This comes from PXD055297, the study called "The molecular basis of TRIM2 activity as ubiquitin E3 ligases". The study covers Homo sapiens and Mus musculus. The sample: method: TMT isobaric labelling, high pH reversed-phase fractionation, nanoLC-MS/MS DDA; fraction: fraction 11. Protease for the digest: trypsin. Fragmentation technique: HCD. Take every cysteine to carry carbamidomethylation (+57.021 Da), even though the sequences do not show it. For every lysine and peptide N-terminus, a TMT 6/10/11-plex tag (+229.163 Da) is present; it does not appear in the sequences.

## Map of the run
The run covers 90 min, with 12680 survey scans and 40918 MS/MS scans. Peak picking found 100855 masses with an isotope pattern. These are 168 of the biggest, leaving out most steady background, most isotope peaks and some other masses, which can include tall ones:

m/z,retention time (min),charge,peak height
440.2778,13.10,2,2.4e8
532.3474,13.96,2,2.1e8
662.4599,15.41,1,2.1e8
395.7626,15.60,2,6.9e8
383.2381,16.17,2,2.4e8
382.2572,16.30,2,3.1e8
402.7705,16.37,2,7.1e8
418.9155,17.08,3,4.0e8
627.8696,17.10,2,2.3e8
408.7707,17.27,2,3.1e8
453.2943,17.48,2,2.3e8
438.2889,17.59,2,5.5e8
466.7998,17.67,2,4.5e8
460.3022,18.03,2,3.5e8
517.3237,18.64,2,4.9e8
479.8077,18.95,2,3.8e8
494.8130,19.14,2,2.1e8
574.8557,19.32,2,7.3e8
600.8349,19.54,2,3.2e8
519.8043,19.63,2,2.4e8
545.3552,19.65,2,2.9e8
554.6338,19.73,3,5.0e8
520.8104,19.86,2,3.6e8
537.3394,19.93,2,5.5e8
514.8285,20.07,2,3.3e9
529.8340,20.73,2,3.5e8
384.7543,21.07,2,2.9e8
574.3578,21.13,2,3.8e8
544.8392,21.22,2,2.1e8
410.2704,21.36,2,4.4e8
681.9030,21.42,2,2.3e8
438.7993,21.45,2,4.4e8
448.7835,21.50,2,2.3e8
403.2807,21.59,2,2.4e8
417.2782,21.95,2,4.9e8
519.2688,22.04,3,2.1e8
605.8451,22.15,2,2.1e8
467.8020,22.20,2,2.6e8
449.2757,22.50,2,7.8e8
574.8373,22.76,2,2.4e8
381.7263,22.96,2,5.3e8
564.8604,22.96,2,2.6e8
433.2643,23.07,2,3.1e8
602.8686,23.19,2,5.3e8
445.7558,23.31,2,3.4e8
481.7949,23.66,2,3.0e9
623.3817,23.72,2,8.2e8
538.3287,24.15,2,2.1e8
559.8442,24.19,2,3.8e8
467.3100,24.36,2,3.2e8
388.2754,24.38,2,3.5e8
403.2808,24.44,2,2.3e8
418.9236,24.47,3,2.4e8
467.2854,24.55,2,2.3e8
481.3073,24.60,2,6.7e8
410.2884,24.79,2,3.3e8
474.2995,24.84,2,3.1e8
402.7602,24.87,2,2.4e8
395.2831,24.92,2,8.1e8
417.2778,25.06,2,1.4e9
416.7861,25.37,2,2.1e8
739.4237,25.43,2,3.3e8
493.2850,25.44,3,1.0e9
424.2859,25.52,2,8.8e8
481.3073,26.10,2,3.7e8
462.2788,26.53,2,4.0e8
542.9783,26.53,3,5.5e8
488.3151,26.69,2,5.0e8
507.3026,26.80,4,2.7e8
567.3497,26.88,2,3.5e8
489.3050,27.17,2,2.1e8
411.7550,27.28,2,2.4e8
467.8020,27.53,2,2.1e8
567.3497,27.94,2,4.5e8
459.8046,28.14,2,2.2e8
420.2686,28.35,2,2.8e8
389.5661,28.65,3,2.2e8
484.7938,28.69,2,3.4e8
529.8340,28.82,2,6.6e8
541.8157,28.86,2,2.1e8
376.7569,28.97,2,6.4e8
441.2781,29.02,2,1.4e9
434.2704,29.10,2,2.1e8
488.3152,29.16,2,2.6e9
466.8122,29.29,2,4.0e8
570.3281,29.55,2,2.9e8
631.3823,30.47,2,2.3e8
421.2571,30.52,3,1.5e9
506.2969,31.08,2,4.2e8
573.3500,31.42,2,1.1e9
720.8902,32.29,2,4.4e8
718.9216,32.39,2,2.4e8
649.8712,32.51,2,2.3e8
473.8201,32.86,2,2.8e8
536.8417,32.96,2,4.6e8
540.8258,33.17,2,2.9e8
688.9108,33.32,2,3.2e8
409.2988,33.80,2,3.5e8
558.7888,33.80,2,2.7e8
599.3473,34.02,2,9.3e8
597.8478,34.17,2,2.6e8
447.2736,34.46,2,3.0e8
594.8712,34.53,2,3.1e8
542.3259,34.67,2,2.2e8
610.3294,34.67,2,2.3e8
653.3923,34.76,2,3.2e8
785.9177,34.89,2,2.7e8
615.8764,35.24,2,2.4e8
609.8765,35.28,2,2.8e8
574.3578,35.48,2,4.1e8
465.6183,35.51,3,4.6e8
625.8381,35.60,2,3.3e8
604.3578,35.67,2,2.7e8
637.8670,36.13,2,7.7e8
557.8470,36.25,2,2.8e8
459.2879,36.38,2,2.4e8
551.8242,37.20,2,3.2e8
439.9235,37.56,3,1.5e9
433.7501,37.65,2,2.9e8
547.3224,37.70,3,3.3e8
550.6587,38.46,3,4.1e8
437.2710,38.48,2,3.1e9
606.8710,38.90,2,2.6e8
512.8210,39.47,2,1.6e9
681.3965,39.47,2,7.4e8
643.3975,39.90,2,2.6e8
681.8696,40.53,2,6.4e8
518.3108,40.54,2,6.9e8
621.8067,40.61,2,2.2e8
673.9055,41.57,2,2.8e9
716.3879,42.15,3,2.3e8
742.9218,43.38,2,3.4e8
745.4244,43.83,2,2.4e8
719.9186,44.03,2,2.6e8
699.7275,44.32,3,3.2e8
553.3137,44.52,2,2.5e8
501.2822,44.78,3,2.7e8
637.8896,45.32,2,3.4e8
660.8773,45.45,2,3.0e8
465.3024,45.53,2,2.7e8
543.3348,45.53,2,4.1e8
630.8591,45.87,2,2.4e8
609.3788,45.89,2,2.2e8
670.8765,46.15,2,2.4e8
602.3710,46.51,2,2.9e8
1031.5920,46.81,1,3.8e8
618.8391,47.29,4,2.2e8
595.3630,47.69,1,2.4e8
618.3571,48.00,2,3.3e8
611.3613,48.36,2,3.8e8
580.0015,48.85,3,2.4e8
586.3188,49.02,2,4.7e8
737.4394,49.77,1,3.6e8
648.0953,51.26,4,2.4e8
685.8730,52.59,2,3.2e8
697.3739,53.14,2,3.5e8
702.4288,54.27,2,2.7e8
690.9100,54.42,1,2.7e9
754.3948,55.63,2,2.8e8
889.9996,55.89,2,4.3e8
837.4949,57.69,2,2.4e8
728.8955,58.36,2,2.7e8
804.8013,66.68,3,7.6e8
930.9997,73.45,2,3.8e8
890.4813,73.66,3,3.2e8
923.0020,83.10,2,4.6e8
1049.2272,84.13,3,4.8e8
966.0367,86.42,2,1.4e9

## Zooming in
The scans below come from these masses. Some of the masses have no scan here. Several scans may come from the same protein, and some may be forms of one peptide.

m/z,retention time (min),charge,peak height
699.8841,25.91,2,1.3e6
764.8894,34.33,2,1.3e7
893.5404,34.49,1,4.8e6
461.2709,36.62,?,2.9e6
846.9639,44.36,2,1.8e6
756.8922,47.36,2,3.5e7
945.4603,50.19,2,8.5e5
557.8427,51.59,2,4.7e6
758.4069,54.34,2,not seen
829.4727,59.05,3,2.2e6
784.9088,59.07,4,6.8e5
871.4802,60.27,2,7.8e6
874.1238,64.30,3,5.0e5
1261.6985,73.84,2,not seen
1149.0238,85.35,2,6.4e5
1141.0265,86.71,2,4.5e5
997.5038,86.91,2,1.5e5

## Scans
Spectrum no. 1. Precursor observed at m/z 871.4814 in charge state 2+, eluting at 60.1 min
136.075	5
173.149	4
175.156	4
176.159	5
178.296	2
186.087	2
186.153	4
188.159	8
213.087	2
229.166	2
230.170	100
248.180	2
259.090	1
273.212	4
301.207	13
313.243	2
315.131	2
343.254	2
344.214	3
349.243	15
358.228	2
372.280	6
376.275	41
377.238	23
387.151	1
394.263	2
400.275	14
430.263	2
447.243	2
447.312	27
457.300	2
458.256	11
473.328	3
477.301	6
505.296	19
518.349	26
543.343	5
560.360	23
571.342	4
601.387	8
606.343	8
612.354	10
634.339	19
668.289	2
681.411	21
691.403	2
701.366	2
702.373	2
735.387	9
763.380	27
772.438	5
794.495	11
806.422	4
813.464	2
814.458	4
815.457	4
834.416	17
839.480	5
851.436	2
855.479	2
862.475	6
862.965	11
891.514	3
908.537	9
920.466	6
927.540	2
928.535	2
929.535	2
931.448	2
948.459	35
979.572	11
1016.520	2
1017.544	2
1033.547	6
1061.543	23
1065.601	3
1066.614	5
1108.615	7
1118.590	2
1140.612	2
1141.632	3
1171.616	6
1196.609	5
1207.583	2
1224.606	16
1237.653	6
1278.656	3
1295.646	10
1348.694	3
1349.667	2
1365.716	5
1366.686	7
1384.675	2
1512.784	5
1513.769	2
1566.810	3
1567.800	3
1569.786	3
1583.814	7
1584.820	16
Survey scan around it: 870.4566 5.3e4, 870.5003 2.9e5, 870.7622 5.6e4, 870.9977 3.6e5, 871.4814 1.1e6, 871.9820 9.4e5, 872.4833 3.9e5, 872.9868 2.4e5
Best hit: FQEEANLYAAK 60% / FQEEANIYAAK 35%
The sequence fits with Ile and with Leu.
Peak assignments for the leading candidate: 136.075 imm Y | 186.087 internal-AN | 230.170 whole tag | 259.090 internal-EE | 315.131 internal-EAN | 349.243 a1 | 376.275 y1 | 377.238 b1 | 387.151 internal-QEE | 447.312 y2 | 477.301 a2 | 505.296 b2 | 518.349 y3 | 606.343 a3 | 634.339 b3 | 681.411 y4 | 735.387 a4 | 763.380 b4 | 794.495 y5 | 806.422 a5 | 834.416 b5 | 862.475 p-H2O++ | 862.965 p-NH3++ | 891.514 y6-NH3 | 908.537 y6 | 920.466 a6 | 948.459 b6 | 979.572 y7 | 1033.547 a7 | 1061.543 b7 | 1108.615 y8 | 1196.609 a8 | 1207.583 b8-NH3 | 1224.606 b8 | 1237.653 y9 | 1295.646 b9 | 1365.716 y10 | 1366.686 b10

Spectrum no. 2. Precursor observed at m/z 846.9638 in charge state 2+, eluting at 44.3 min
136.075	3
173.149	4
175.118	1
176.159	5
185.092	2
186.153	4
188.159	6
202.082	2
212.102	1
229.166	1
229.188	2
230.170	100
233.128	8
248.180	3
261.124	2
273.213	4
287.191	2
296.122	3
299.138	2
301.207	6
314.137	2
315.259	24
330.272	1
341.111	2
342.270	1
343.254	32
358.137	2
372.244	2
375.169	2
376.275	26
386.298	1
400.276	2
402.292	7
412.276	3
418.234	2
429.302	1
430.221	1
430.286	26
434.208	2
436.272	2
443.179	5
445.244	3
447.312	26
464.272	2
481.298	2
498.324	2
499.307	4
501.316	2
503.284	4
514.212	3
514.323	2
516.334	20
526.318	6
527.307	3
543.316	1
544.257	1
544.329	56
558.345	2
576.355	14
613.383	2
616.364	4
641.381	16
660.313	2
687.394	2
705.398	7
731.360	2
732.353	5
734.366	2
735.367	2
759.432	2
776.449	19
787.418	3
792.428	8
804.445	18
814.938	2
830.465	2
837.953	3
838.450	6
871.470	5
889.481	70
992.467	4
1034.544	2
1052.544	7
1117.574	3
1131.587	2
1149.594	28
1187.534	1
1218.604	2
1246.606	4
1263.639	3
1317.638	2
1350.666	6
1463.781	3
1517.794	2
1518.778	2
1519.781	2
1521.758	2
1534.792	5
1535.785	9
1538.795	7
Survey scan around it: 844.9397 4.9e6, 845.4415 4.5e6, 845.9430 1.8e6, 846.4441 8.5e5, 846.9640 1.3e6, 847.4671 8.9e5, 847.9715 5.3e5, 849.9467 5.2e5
Best hit: LSNPYPSEEAK 99%
Peak assignments: 136.075 imm Y | 185.092 internal-PS | 202.082 internal-SN | 212.102 internal-NP | 230.170 whole tag | 233.128 internal-PY-CO | 261.124 internal-PY | 296.122 internal-PSE-H2O | 314.137 internal-PSE | 315.259 a1 | 343.254 b1 | 375.169 internal-NPY | 376.275 y1 | 402.292 a2 | 412.276 b2-H2O | 429.302 y2-H2O | 430.286 b2 | 443.179 internal-PSEE | 445.244 y6++ | 447.312 y2 | 514.212 internal-PSEEA | 516.334 a3 | 526.318 b3-H2O | 527.307 b3-NH3 | 544.329 b3 | 558.345 y3-H2O | 576.355 y3 | 613.383 a4 | 641.381 b4 | 705.398 y4 | 776.449 a5 | 787.418 b5-NH3 | 792.428 y5 | 804.445 b5 | 837.953 p-H2O++ | 838.450 p-NH3++ | 871.470 y6-H2O | 889.481 y6 | 1052.544 y7 | 1117.574 b8 | 1131.587 y8-H2O | 1149.594 y8 | 1246.606 b9 | 1263.639 y9 | 1350.666 y10

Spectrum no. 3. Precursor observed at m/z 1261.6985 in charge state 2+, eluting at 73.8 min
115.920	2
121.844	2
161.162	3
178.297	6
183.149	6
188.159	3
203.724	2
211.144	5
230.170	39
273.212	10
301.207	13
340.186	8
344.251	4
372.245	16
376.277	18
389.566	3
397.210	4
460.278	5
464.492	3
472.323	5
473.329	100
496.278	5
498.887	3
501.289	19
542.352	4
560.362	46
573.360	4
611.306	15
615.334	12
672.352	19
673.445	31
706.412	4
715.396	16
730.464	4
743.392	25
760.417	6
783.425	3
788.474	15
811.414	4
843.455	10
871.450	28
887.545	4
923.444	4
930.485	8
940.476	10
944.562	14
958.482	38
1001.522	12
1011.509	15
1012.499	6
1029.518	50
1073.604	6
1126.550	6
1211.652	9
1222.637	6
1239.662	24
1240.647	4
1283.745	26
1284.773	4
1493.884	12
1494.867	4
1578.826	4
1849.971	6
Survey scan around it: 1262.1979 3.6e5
Best hit: AAENGAQSAPLPLEGVDISPK 99%
Peak assignments: 183.149 internal-PL-CO | 211.144 internal-PL | 230.170 whole tag | 273.212 a1 | 301.207 b1 | 340.186 internal-PLE | 344.251 a2 | 372.245 b2 | 376.277 y1 | 397.210 internal-PLEG | 473.329 y2 | 496.278 internal-PLEGV | 501.289 b3 | 542.352 y3-H2O | 560.362 y3 | 611.306 internal-PLEGVD | 615.334 b4 | 672.352 b5 | 673.445 y4 | 715.396 a6 | 743.392 b6 | 788.474 y5 | 843.455 a7 | 871.450 b7 | 887.545 y6 | 930.485 a8 | 940.476 b8-H2O | 944.562 y7 | 958.482 b8 | 1001.522 a9 | 1011.509 b9-H2O | 1012.499 b9-NH3 | 1029.518 b9 | 1073.604 y8 | 1222.637 b11-NH3 | 1239.662 b11 | 1283.745 y10 | 1493.884 y12 | 1578.826 b14 | 1849.971 b17

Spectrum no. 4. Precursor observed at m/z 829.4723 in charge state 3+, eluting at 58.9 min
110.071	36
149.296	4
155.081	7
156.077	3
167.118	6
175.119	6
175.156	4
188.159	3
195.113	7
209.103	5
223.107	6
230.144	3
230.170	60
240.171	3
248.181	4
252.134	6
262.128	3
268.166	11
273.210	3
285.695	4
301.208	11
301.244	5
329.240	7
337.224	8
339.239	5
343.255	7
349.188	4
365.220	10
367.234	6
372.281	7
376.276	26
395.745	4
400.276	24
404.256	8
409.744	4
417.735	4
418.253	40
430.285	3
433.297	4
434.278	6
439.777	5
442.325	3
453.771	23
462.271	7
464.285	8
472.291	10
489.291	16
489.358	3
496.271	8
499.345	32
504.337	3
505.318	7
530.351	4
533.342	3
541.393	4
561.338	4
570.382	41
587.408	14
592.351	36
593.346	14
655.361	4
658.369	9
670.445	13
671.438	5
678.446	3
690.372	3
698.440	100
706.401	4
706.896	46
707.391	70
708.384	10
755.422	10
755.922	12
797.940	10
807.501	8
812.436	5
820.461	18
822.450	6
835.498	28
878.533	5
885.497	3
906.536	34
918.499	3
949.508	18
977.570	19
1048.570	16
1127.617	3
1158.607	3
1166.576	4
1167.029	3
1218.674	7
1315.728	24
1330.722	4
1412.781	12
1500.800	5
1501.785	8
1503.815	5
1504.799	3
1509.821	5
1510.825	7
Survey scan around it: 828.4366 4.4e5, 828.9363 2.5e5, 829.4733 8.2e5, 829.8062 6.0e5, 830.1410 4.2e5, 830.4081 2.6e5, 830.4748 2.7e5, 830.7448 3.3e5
Best hit: AVVAQHAAPPPGIVEIDSEK 99%
Peak assignments: 110.071 imm H | 155.081 internal-PG | 167.118 internal-PP-CO | 195.113 internal-PP | 209.103 internal-HA | 230.170 whole tag | 252.134 internal-PPG | 268.166 internal-PGI | 273.210 a1 | 301.208 b1 | 349.188 internal-PPPG | 365.220 internal-PPGI | 367.234 internal-PGIV | 372.281 a2 | 376.276 y1 | 400.276 b2 | 409.744 b6-NH3++ | 418.253 b6++ | 453.771 b7++ | 462.271 internal-PPPGI | 464.285 internal-PPGIV | 489.291 b8++ | 499.345 b3 | 505.318 y2 | 561.338 internal-PPPGIV | 570.382 b4 | 592.351 y3 | 658.369 y10++ | 670.445 a5 | 698.440 b5 | 706.896 y11++ | 707.391 y11++ isotope | 755.422 y12++ | 755.922 y12++ isotope | 807.501 a6 | 820.461 y5 | 835.498 b6 | 906.536 b7 | 949.508 y6 | 977.570 b8 | 1048.570 y7 | 1218.674 y9 | 1315.728 y10 | 1412.781 y11

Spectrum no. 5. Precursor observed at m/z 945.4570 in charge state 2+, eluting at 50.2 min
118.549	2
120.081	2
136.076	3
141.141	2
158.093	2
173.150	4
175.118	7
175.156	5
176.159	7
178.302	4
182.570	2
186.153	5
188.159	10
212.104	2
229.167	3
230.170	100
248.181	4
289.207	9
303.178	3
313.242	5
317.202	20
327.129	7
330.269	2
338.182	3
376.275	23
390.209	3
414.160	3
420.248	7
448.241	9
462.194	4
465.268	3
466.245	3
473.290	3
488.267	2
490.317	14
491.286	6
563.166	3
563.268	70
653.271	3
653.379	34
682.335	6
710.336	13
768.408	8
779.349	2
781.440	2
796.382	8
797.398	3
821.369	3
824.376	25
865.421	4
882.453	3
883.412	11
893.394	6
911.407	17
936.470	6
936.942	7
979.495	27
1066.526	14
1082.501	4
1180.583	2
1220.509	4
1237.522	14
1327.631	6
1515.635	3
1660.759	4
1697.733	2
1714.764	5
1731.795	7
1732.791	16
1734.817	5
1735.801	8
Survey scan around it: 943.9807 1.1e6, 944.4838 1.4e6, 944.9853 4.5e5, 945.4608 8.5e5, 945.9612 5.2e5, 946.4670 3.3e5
Best hit: SMDFNSPNDYNK 99%
Peak assignments: 120.081 imm F | 136.076 imm Y | 212.104 internal-PN | 230.170 whole tag | 289.207 a1 | 317.202 b1 | 327.129 internal-PND | 376.275 y1 | 414.160 internal-SPND | 420.248 a2 | 448.241 b2 | 473.290 y2-NH3 | 490.317 y2 | 563.268 b3 | 653.379 y3 | 710.336 b4 | 768.408 y4 | 796.382 a5 | 824.376 b5 | 865.421 y5-NH3 | 882.453 y5 | 883.412 a6 | 893.394 b6-H2O | 911.407 b6 | 936.942 p-NH3++ | 979.495 y6 | 1066.526 y7 | 1180.583 y8 | 1220.509 b9-NH3 | 1237.522 b9 | 1327.631 y9

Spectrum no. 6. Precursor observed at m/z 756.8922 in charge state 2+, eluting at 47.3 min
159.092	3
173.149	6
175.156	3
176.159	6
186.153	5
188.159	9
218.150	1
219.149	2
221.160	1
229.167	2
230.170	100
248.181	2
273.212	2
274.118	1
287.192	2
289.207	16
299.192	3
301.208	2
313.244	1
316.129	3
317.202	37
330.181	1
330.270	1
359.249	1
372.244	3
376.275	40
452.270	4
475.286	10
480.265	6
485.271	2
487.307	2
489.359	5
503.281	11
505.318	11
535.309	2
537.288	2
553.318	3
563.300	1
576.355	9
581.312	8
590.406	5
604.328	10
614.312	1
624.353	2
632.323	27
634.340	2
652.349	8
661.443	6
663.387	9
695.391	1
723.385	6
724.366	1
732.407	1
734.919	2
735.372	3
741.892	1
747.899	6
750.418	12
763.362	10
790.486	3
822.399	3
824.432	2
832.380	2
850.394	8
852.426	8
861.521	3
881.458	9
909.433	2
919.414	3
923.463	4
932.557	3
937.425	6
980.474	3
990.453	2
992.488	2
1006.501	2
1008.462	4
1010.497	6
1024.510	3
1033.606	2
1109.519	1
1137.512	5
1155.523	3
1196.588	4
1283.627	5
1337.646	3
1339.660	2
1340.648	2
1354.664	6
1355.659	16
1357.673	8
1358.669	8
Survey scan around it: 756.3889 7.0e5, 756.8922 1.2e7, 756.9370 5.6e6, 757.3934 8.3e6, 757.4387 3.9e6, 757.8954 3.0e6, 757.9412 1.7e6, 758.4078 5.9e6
Best hit: SWEMSSAEK 99%
Peak assignments: 159.092 imm W | 230.170 whole tag | 289.207 a1 | 316.129 internal-WE | 317.202 b1 | 359.249 y1-NH3 | 376.275 y1 | 475.286 a2 | 485.271 b2-H2O | 487.307 y2-H2O | 503.281 b2 | 505.318 y2 | 576.355 y3 | 604.328 a3 | 614.312 b3-H2O | 632.323 b3 | 663.387 y4 | 732.407 y5-H2O | 735.372 a4 | 750.418 y5 | 763.362 b4 | 822.399 a5 | 832.380 b5-H2O | 850.394 b5 | 881.458 y6 | 909.433 a6 | 919.414 b6-H2O | 937.425 b6 | 980.474 a7 | 990.453 b7-H2O | 992.488 y7-H2O | 1008.462 b7 | 1010.497 y7 | 1109.519 a8 | 1137.512 b8 | 1196.588 y8

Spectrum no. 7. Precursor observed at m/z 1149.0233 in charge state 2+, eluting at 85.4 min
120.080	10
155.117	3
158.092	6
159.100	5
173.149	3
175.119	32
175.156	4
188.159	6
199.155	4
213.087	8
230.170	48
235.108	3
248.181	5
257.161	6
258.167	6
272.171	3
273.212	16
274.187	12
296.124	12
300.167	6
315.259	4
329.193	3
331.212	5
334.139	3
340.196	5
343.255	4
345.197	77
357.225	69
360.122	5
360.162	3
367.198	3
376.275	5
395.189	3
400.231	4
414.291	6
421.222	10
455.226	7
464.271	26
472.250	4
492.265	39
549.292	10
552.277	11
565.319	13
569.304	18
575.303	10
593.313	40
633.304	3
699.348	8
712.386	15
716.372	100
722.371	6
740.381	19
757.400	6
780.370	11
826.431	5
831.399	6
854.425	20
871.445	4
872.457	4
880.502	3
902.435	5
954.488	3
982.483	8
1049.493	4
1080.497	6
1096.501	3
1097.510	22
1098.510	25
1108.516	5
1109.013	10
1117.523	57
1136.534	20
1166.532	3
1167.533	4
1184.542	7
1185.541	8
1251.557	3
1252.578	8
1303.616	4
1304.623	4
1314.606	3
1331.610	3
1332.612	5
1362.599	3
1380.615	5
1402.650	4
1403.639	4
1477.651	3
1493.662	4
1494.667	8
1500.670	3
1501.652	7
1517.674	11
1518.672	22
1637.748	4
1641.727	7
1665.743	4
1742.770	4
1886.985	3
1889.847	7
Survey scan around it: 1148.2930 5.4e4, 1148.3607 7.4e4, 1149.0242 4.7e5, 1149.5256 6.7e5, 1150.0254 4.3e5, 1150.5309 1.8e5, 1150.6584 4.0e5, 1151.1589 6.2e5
Best hit: DFTFNQDSFADFPDM[Oxidation]VR 99%
Peak assignments: 120.080 imm F | 158.092 y1-NH3 | 175.119 y1 | 230.170 whole tag | 257.161 y2-NH3 | 274.187 y2 | 334.139 internal-FAD | 345.197 b1 | 357.225 y3-CH4SO | 360.122 internal-PDM[Oxidation] | 421.222 y3 | 464.271 a2 | 472.250 y4-CH4SO | 492.265 b2 | 565.319 a3 | 569.304 y5-CH4SO | 575.303 b3-H2O | 593.313 b3 | 633.304 y5 | 712.386 a4 | 716.372 y6-CH4SO | 722.371 b4-H2O | 740.381 b4 | 780.370 y6 | 826.431 a5 | 831.399 y7-CH4SO | 854.425 b5 | 902.435 y8-CH4SO | 954.488 a6 | 982.483 b6 | 1097.510 b7 | 1098.510 b7 isotope | 1136.534 y10-CH4SO | 1166.532 b8-H2O | 1184.542 b8 | 1185.541 b8 isotope | 1251.557 y11-CH4SO | 1303.616 a9 | 1304.623 a9 isotope | 1331.610 b9 | 1332.612 b9 isotope | 1402.650 b10 | 1493.662 y13-CH4SO | 1517.674 b11

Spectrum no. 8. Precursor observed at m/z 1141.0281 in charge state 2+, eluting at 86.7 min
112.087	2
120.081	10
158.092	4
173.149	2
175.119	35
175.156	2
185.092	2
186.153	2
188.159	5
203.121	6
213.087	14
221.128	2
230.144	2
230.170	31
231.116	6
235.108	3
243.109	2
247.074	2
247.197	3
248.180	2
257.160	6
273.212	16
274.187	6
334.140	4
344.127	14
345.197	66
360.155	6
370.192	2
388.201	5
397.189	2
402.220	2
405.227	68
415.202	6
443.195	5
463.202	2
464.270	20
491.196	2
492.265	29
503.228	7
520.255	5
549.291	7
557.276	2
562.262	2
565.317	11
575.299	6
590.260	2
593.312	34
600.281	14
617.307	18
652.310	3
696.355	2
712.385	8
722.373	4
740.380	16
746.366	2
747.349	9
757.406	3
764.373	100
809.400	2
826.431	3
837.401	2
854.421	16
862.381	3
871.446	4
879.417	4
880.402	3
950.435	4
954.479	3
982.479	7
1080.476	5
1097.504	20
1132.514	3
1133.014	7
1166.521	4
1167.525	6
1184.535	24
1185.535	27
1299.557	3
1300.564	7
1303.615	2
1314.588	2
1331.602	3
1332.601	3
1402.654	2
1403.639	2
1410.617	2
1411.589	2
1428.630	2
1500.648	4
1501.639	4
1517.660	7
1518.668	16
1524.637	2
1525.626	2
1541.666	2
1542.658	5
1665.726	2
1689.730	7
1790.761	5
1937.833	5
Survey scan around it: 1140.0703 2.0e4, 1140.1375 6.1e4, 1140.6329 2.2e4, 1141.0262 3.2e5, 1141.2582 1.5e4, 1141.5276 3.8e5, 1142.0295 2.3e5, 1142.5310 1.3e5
Compared with scan 7, the neutral mass is about 15.99 Da lighter. The peaks in common include that scan's b6, b7, b8, b9, b10, b11, y1 and y2. Shifted by that mass: scan 7's y3 to 405.227, y5 to 617.307, y6 to 764.373.
Best hit: DFTFNQDSFADFPDMVR 99%
Peak assignments: 112.087 imm R-NH3 | 120.081 imm F | 158.092 y1-NH3 | 175.119 y1 | 185.092 internal-PD-CO | 203.121 internal-MV-CO | 213.087 internal-PD | 230.170 whole tag | 231.116 internal-MV | 235.108 internal-SF | 243.109 internal-NQ | 247.074 internal-DM | 257.160 y2-NH3 | 274.187 y2 | 334.140 internal-FAD | 344.127 internal-PDM | 345.197 b1 | 360.155 internal-DFP | 388.201 y3-NH3 | 405.227 y3 | 443.195 internal-PDMV | 464.270 a2 | 491.196 internal-FPDM | 492.265 b2 | 503.228 y4-NH3 | 520.255 y4 | 565.317 a3 | 575.299 b3-H2O | 593.312 b3 | 600.281 y5-NH3 | 617.307 y5 | 712.385 a4 | 722.373 b4-H2O | 740.380 b4 | 746.366 y6-H2O | 747.349 y6-NH3 | 764.373 y6 | 826.431 a5 | 837.401 b5-NH3 | 854.421 b5 | 862.381 y7-NH3 | 950.435 y8 | 982.479 b6 | 1080.476 b7-NH3 | 1097.504 b7 | 1132.514 p-NH3++ | 1133.014 p-NH3++ isotope | 1166.521 b8-H2O | 1167.525 b8-NH3 | 1184.535 b8 | 1185.535 b8 isotope | 1299.557 y11 | 1303.615 a9 | 1314.588 b9-NH3 | 1331.602 b9 | 1332.601 b9 isotope | 1402.654 b10 | 1500.648 b11-NH3 | 1501.639 b11-NH3 isotope | 1517.660 b11 | 1524.637 y13-NH3 | 1541.666 y13

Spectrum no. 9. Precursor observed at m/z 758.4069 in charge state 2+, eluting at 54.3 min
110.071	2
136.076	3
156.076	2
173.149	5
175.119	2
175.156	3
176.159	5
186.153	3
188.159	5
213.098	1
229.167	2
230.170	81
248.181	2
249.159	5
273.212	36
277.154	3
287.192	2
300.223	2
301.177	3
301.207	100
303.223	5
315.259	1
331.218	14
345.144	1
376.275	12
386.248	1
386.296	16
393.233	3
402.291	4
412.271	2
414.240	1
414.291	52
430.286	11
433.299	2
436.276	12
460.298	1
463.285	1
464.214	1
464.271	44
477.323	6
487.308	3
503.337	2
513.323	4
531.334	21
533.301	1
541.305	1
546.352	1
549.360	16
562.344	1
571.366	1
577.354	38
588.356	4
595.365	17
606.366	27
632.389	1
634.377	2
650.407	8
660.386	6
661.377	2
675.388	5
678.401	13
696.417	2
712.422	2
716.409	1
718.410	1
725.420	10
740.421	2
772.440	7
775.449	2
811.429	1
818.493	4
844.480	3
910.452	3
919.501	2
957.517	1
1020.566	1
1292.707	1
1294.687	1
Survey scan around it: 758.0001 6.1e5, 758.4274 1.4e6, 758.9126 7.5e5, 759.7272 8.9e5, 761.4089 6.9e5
Best hit: no peptide assigned

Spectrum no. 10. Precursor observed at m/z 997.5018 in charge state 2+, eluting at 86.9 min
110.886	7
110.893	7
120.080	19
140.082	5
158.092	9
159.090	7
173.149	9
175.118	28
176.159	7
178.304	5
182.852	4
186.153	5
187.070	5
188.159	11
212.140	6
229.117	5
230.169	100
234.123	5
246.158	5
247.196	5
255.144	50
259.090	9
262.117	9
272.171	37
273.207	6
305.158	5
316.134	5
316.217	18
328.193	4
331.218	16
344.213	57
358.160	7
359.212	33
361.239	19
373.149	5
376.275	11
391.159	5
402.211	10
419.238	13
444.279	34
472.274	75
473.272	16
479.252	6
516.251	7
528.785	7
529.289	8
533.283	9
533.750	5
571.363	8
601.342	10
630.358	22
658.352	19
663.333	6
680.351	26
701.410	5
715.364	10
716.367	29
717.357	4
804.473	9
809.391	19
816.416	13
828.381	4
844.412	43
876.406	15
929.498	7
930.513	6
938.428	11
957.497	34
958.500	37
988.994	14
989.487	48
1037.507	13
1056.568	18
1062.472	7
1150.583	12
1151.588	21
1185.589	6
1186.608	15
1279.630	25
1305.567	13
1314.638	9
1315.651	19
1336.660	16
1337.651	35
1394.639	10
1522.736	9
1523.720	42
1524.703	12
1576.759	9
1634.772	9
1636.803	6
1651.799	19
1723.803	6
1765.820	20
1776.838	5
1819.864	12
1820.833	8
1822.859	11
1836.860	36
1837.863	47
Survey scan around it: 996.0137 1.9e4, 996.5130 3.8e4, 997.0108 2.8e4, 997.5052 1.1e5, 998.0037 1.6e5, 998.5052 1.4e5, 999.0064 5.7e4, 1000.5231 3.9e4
Best hit: NQWGEIVEEFNFPR 99%
Peak assignments: 120.080 imm F | 158.092 y1-NH3 | 159.090 imm W | 175.118 y1 | 187.070 internal-GE | 229.117 internal-VE | 230.169 whole tag | 234.123 internal-FN-CO | 255.144 y2-NH3 | 259.090 internal-EE | 262.117 internal-FN | 272.171 y2 | 316.217 a1 | 344.213 b1 | 358.160 internal-VEE | 373.149 internal-WGE | 391.159 internal-EFN | 402.211 y3-NH3 | 419.238 y3 | 444.279 a2 | 472.274 b2 | 516.251 y4-NH3 | 533.283 y4 | 630.358 a3 | 658.352 b3 | 663.333 y5-NH3 | 680.351 y5 | 715.364 b4 | 809.391 y6 | 816.416 a5 | 844.412 b5 | 929.498 a6 | 938.428 y7 | 957.497 b6 | 958.500 b6 isotope | 988.994 p-NH3++ | 1037.507 y8 | 1056.568 b7 | 1150.583 y9 | 1185.589 b8 | 1279.630 y10 | 1314.638 b9 | 1336.660 y11 | 1522.736 y12 | 1819.864 b13

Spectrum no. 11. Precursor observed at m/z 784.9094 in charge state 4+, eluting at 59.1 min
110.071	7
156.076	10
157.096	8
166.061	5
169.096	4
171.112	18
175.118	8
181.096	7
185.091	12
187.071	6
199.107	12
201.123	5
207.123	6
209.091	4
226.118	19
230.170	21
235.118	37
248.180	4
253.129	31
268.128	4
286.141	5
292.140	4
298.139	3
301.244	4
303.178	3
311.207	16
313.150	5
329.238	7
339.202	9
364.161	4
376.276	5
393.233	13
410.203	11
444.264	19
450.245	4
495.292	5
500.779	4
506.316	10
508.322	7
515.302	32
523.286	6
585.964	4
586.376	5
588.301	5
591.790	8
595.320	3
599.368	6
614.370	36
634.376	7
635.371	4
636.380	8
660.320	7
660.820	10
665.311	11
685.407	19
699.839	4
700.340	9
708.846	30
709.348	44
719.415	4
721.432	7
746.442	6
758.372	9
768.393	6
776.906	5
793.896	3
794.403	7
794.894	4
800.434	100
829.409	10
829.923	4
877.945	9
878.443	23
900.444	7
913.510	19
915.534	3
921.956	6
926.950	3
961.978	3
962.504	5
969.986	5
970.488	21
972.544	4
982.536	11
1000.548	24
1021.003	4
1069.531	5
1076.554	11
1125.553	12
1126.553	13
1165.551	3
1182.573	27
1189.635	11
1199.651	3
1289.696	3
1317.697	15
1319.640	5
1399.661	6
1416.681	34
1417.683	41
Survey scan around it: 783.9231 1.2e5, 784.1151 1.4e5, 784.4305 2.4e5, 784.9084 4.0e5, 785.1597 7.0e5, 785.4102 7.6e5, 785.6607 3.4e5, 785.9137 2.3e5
Best hit: VDAVADLSPTPSPAGIPHGPQAAGNHFQR 99%
Peak assignments: 110.071 imm H | 157.096 internal-SP-CO | 169.096 internal-PA | 171.112 internal-AV | 175.118 y1 | 181.096 internal-PT-H2O | 185.091 internal-SP | 187.071 internal-DA | 199.107 internal-PT | 201.123 internal-LS | 207.123 internal-PH-CO | 226.118 internal-PQ | 230.170 whole tag | 235.118 internal-PH | 286.141 internal-DAV | 292.140 internal-PHG | 301.244 a1 | 303.178 y2 | 313.150 internal-SPAG | 329.238 b1 | 339.202 internal-PAGI | 410.203 internal-PSPAG | 444.264 b2 | 450.245 y3 | 515.302 b3 | 523.286 internal-PSPAGI | 586.376 a4 | 591.790 y11++ | 614.370 b4 | 660.320 y12++ | 660.820 y12++ isotope | 685.407 b5 | 708.846 y13++ | 709.348 y13++ isotope | 758.372 y6 | 793.896 y15++ | 800.434 b6 | 829.409 y7 | 877.945 y17++ | 900.444 y8 | 913.510 b7 | 969.986 y19++ | 982.536 b8-H2O | 1000.548 b8 | 1125.553 y10 | 1126.553 y10 isotope | 1165.551 y11-NH3 | 1182.573 y11 | 1319.640 y12 | 1399.661 y13-NH3 | 1416.681 y13 | 1417.683 y13 isotope

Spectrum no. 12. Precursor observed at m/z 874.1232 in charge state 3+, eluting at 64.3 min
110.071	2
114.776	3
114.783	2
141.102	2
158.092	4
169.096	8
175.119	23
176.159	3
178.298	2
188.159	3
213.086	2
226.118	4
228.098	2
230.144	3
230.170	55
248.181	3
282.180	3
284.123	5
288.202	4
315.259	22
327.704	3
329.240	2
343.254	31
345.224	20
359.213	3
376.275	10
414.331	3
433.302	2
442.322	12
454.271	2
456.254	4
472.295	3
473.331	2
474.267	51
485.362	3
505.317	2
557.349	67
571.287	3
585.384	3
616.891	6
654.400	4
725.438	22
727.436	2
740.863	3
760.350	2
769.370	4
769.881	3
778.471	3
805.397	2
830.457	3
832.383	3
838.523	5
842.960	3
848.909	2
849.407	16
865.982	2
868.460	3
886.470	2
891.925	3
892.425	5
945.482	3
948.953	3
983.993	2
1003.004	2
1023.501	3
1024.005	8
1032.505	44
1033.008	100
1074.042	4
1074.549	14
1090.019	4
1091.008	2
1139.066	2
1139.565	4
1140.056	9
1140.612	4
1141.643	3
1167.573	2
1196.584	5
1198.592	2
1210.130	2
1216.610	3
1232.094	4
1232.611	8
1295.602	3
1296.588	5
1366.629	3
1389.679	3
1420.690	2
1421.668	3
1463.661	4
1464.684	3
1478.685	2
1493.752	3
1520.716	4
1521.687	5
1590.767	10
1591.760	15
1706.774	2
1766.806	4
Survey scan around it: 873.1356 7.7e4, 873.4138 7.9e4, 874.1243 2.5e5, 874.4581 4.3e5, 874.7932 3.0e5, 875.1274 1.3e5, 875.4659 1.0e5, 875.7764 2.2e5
Best hit: IVDPAISSAGPAGSYRPYDEGLR 99%
Peak assignments: 141.102 internal-PA-CO | 158.092 y1-NH3 | 169.096 internal-PA | 175.119 y1 | 213.086 internal-DP | 226.118 internal-AGP | 230.170 whole tag | 282.180 internal-PAI | 284.123 internal-DPA | 288.202 y2 | 315.259 a1 | 343.254 b1 | 345.224 y3 | 414.331 a2 | 442.322 b2 | 456.254 y4-H2O | 474.267 y4 | 557.349 b3 | 571.287 y5-H2O | 654.400 b4 | 725.438 b5 | 740.863 y13++ | 769.370 y14++ | 832.383 y7-NH3 | 838.523 b6 | 849.407 y7 | 868.460 p-NH3+++ | 886.470 b16++ | 891.925 y17++ | 892.425 y17++ isotope | 983.993 y19++ | 1023.501 y20-H2O++ | 1024.005 y20-NH3++ | 1032.505 y20++ | 1033.008 y20++ isotope | 1074.042 b19++ | 1090.019 y21++ | 1139.565 y22++ | 1295.602 y11-NH3 | 1366.629 y12-NH3 | 1520.716 y14-NH3 | 1590.767 y15-H2O | 1591.760 y15-NH3

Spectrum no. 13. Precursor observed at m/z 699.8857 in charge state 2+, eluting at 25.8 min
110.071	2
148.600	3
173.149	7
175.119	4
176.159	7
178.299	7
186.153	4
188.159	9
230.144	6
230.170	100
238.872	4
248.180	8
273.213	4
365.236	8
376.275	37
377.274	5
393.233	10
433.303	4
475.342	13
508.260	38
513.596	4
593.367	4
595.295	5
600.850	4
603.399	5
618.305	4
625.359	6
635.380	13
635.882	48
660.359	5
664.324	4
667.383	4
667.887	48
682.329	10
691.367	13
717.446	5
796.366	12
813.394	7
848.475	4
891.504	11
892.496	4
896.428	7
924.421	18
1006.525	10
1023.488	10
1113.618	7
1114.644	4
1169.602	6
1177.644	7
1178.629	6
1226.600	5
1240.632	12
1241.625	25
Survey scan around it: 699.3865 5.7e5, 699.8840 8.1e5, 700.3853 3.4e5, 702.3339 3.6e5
Best hit: YDSSNQVK 99%
Peak assignments: 230.170 whole tag | 365.236 a1 | 376.275 y1 | 393.233 b1 | 475.342 y2 | 508.260 b2 | 595.295 b3 | 603.399 y3 | 664.324 b4-H2O | 682.329 b4 | 691.367 p-NH3++ | 717.446 y4 | 796.366 b5 | 891.504 y6 | 896.428 a6 | 924.421 b6 | 1006.525 y7 | 1023.488 b7

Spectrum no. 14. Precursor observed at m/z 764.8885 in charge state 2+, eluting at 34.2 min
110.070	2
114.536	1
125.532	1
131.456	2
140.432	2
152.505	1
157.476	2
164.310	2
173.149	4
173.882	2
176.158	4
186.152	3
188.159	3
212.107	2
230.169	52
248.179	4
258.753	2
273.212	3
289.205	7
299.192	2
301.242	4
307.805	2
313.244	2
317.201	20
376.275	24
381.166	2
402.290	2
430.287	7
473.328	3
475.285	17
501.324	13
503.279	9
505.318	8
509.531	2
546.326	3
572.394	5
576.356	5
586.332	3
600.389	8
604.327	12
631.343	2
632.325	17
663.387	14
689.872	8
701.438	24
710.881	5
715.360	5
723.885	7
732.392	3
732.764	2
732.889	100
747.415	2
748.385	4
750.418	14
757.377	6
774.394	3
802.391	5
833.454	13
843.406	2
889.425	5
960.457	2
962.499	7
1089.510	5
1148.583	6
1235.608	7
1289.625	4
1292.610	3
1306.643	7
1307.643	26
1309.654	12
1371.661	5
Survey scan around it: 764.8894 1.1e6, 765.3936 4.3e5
Compared with scan 6, the neutral mass is about 15.99 Da heavier. The peaks in common include scan 6's b1, b2, b3, y1, y2, y3, y4 and y5.
Best hit: SWEM[Oxidation]SSAEK 99%
Peak assignments: 230.169 whole tag | 289.205 a1 | 317.201 b1 | 376.275 y1 | 475.285 a2 | 503.279 b2 | 505.318 y2 | 576.356 y3 | 604.327 a3 | 632.325 b3 | 663.387 y4 | 715.360 b4-CH4SO | 732.889 p-CH4SO++ | 750.418 y5 | 802.391 b5-CH4SO | 833.454 y6-CH4SO | 889.425 b6-CH4SO | 960.457 b7-CH4SO | 962.499 y7-CH4SO | 1089.510 b8-CH4SO | 1148.583 y8-CH4SO

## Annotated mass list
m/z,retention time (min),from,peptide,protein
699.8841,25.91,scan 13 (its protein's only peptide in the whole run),YDSSNQVK,Mbd3 (rests on one peptide)
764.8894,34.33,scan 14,SWEM[Oxidation]SSAEK,Fkbp4
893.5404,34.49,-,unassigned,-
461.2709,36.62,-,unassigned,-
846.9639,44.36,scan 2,LSNPYPSEEAK,Pbx1 (or a close relative)
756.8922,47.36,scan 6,SWEMSSAEK,Fkbp4
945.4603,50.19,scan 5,SMDFNSPNDYNK,Arid2
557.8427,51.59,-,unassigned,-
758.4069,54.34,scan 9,unassigned,-
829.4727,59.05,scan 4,AVVAQHAAPPPGIVEIDSEK,Arid2
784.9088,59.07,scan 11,VDAVADLSPTPSPAGIPHGPQAAGNHFQR,Arid2
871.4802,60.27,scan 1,FQEEANLYAAK (I or L uncertain),Pbx1 (or a close relative)
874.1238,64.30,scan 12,IVDPAISSAGPAGSYRPYDEGLR,Gaa
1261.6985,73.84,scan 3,AAENGAQSAPLPLEGVDISPK,Fkbp4
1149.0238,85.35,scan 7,DFTFNQDSFADFPDM[Oxidation]VR,Gaa
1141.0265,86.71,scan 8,DFTFNQDSFADFPDMVR,Gaa
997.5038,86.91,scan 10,NQWGEIVEEFNFPR,Arid2

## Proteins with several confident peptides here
- Scans 1 and 2: 2 peptides of Pre-B-cell leukemia transcription factor 1 (Pbx1, P41778). These scans cover residues 256-266 and 298-308 of its 430 residues. Each could also come from a close relative.
- Scans 3, 6 and 14: 2 peptides of Peptidyl-prolyl cis-trans isomerase FKBP4 (Fkbp4, P30416). These scans cover residues 8-28 and 258-266 of its 458 residues.
- Scans 4, 5, 10 and 11: 4 peptides of AT-rich interactive domain-containing protein 2 (Arid2, E9Q7E2). These scans cover residues 67-80, 149-160, 503-522 and 624-652 of its 1828 residues.
- Scans 7, 8 and 12: 2 peptides of Lysosomal alpha-glucosidase (Gaa, P70699). These scans cover residues 413-429 and 441-463 of its 953 residues.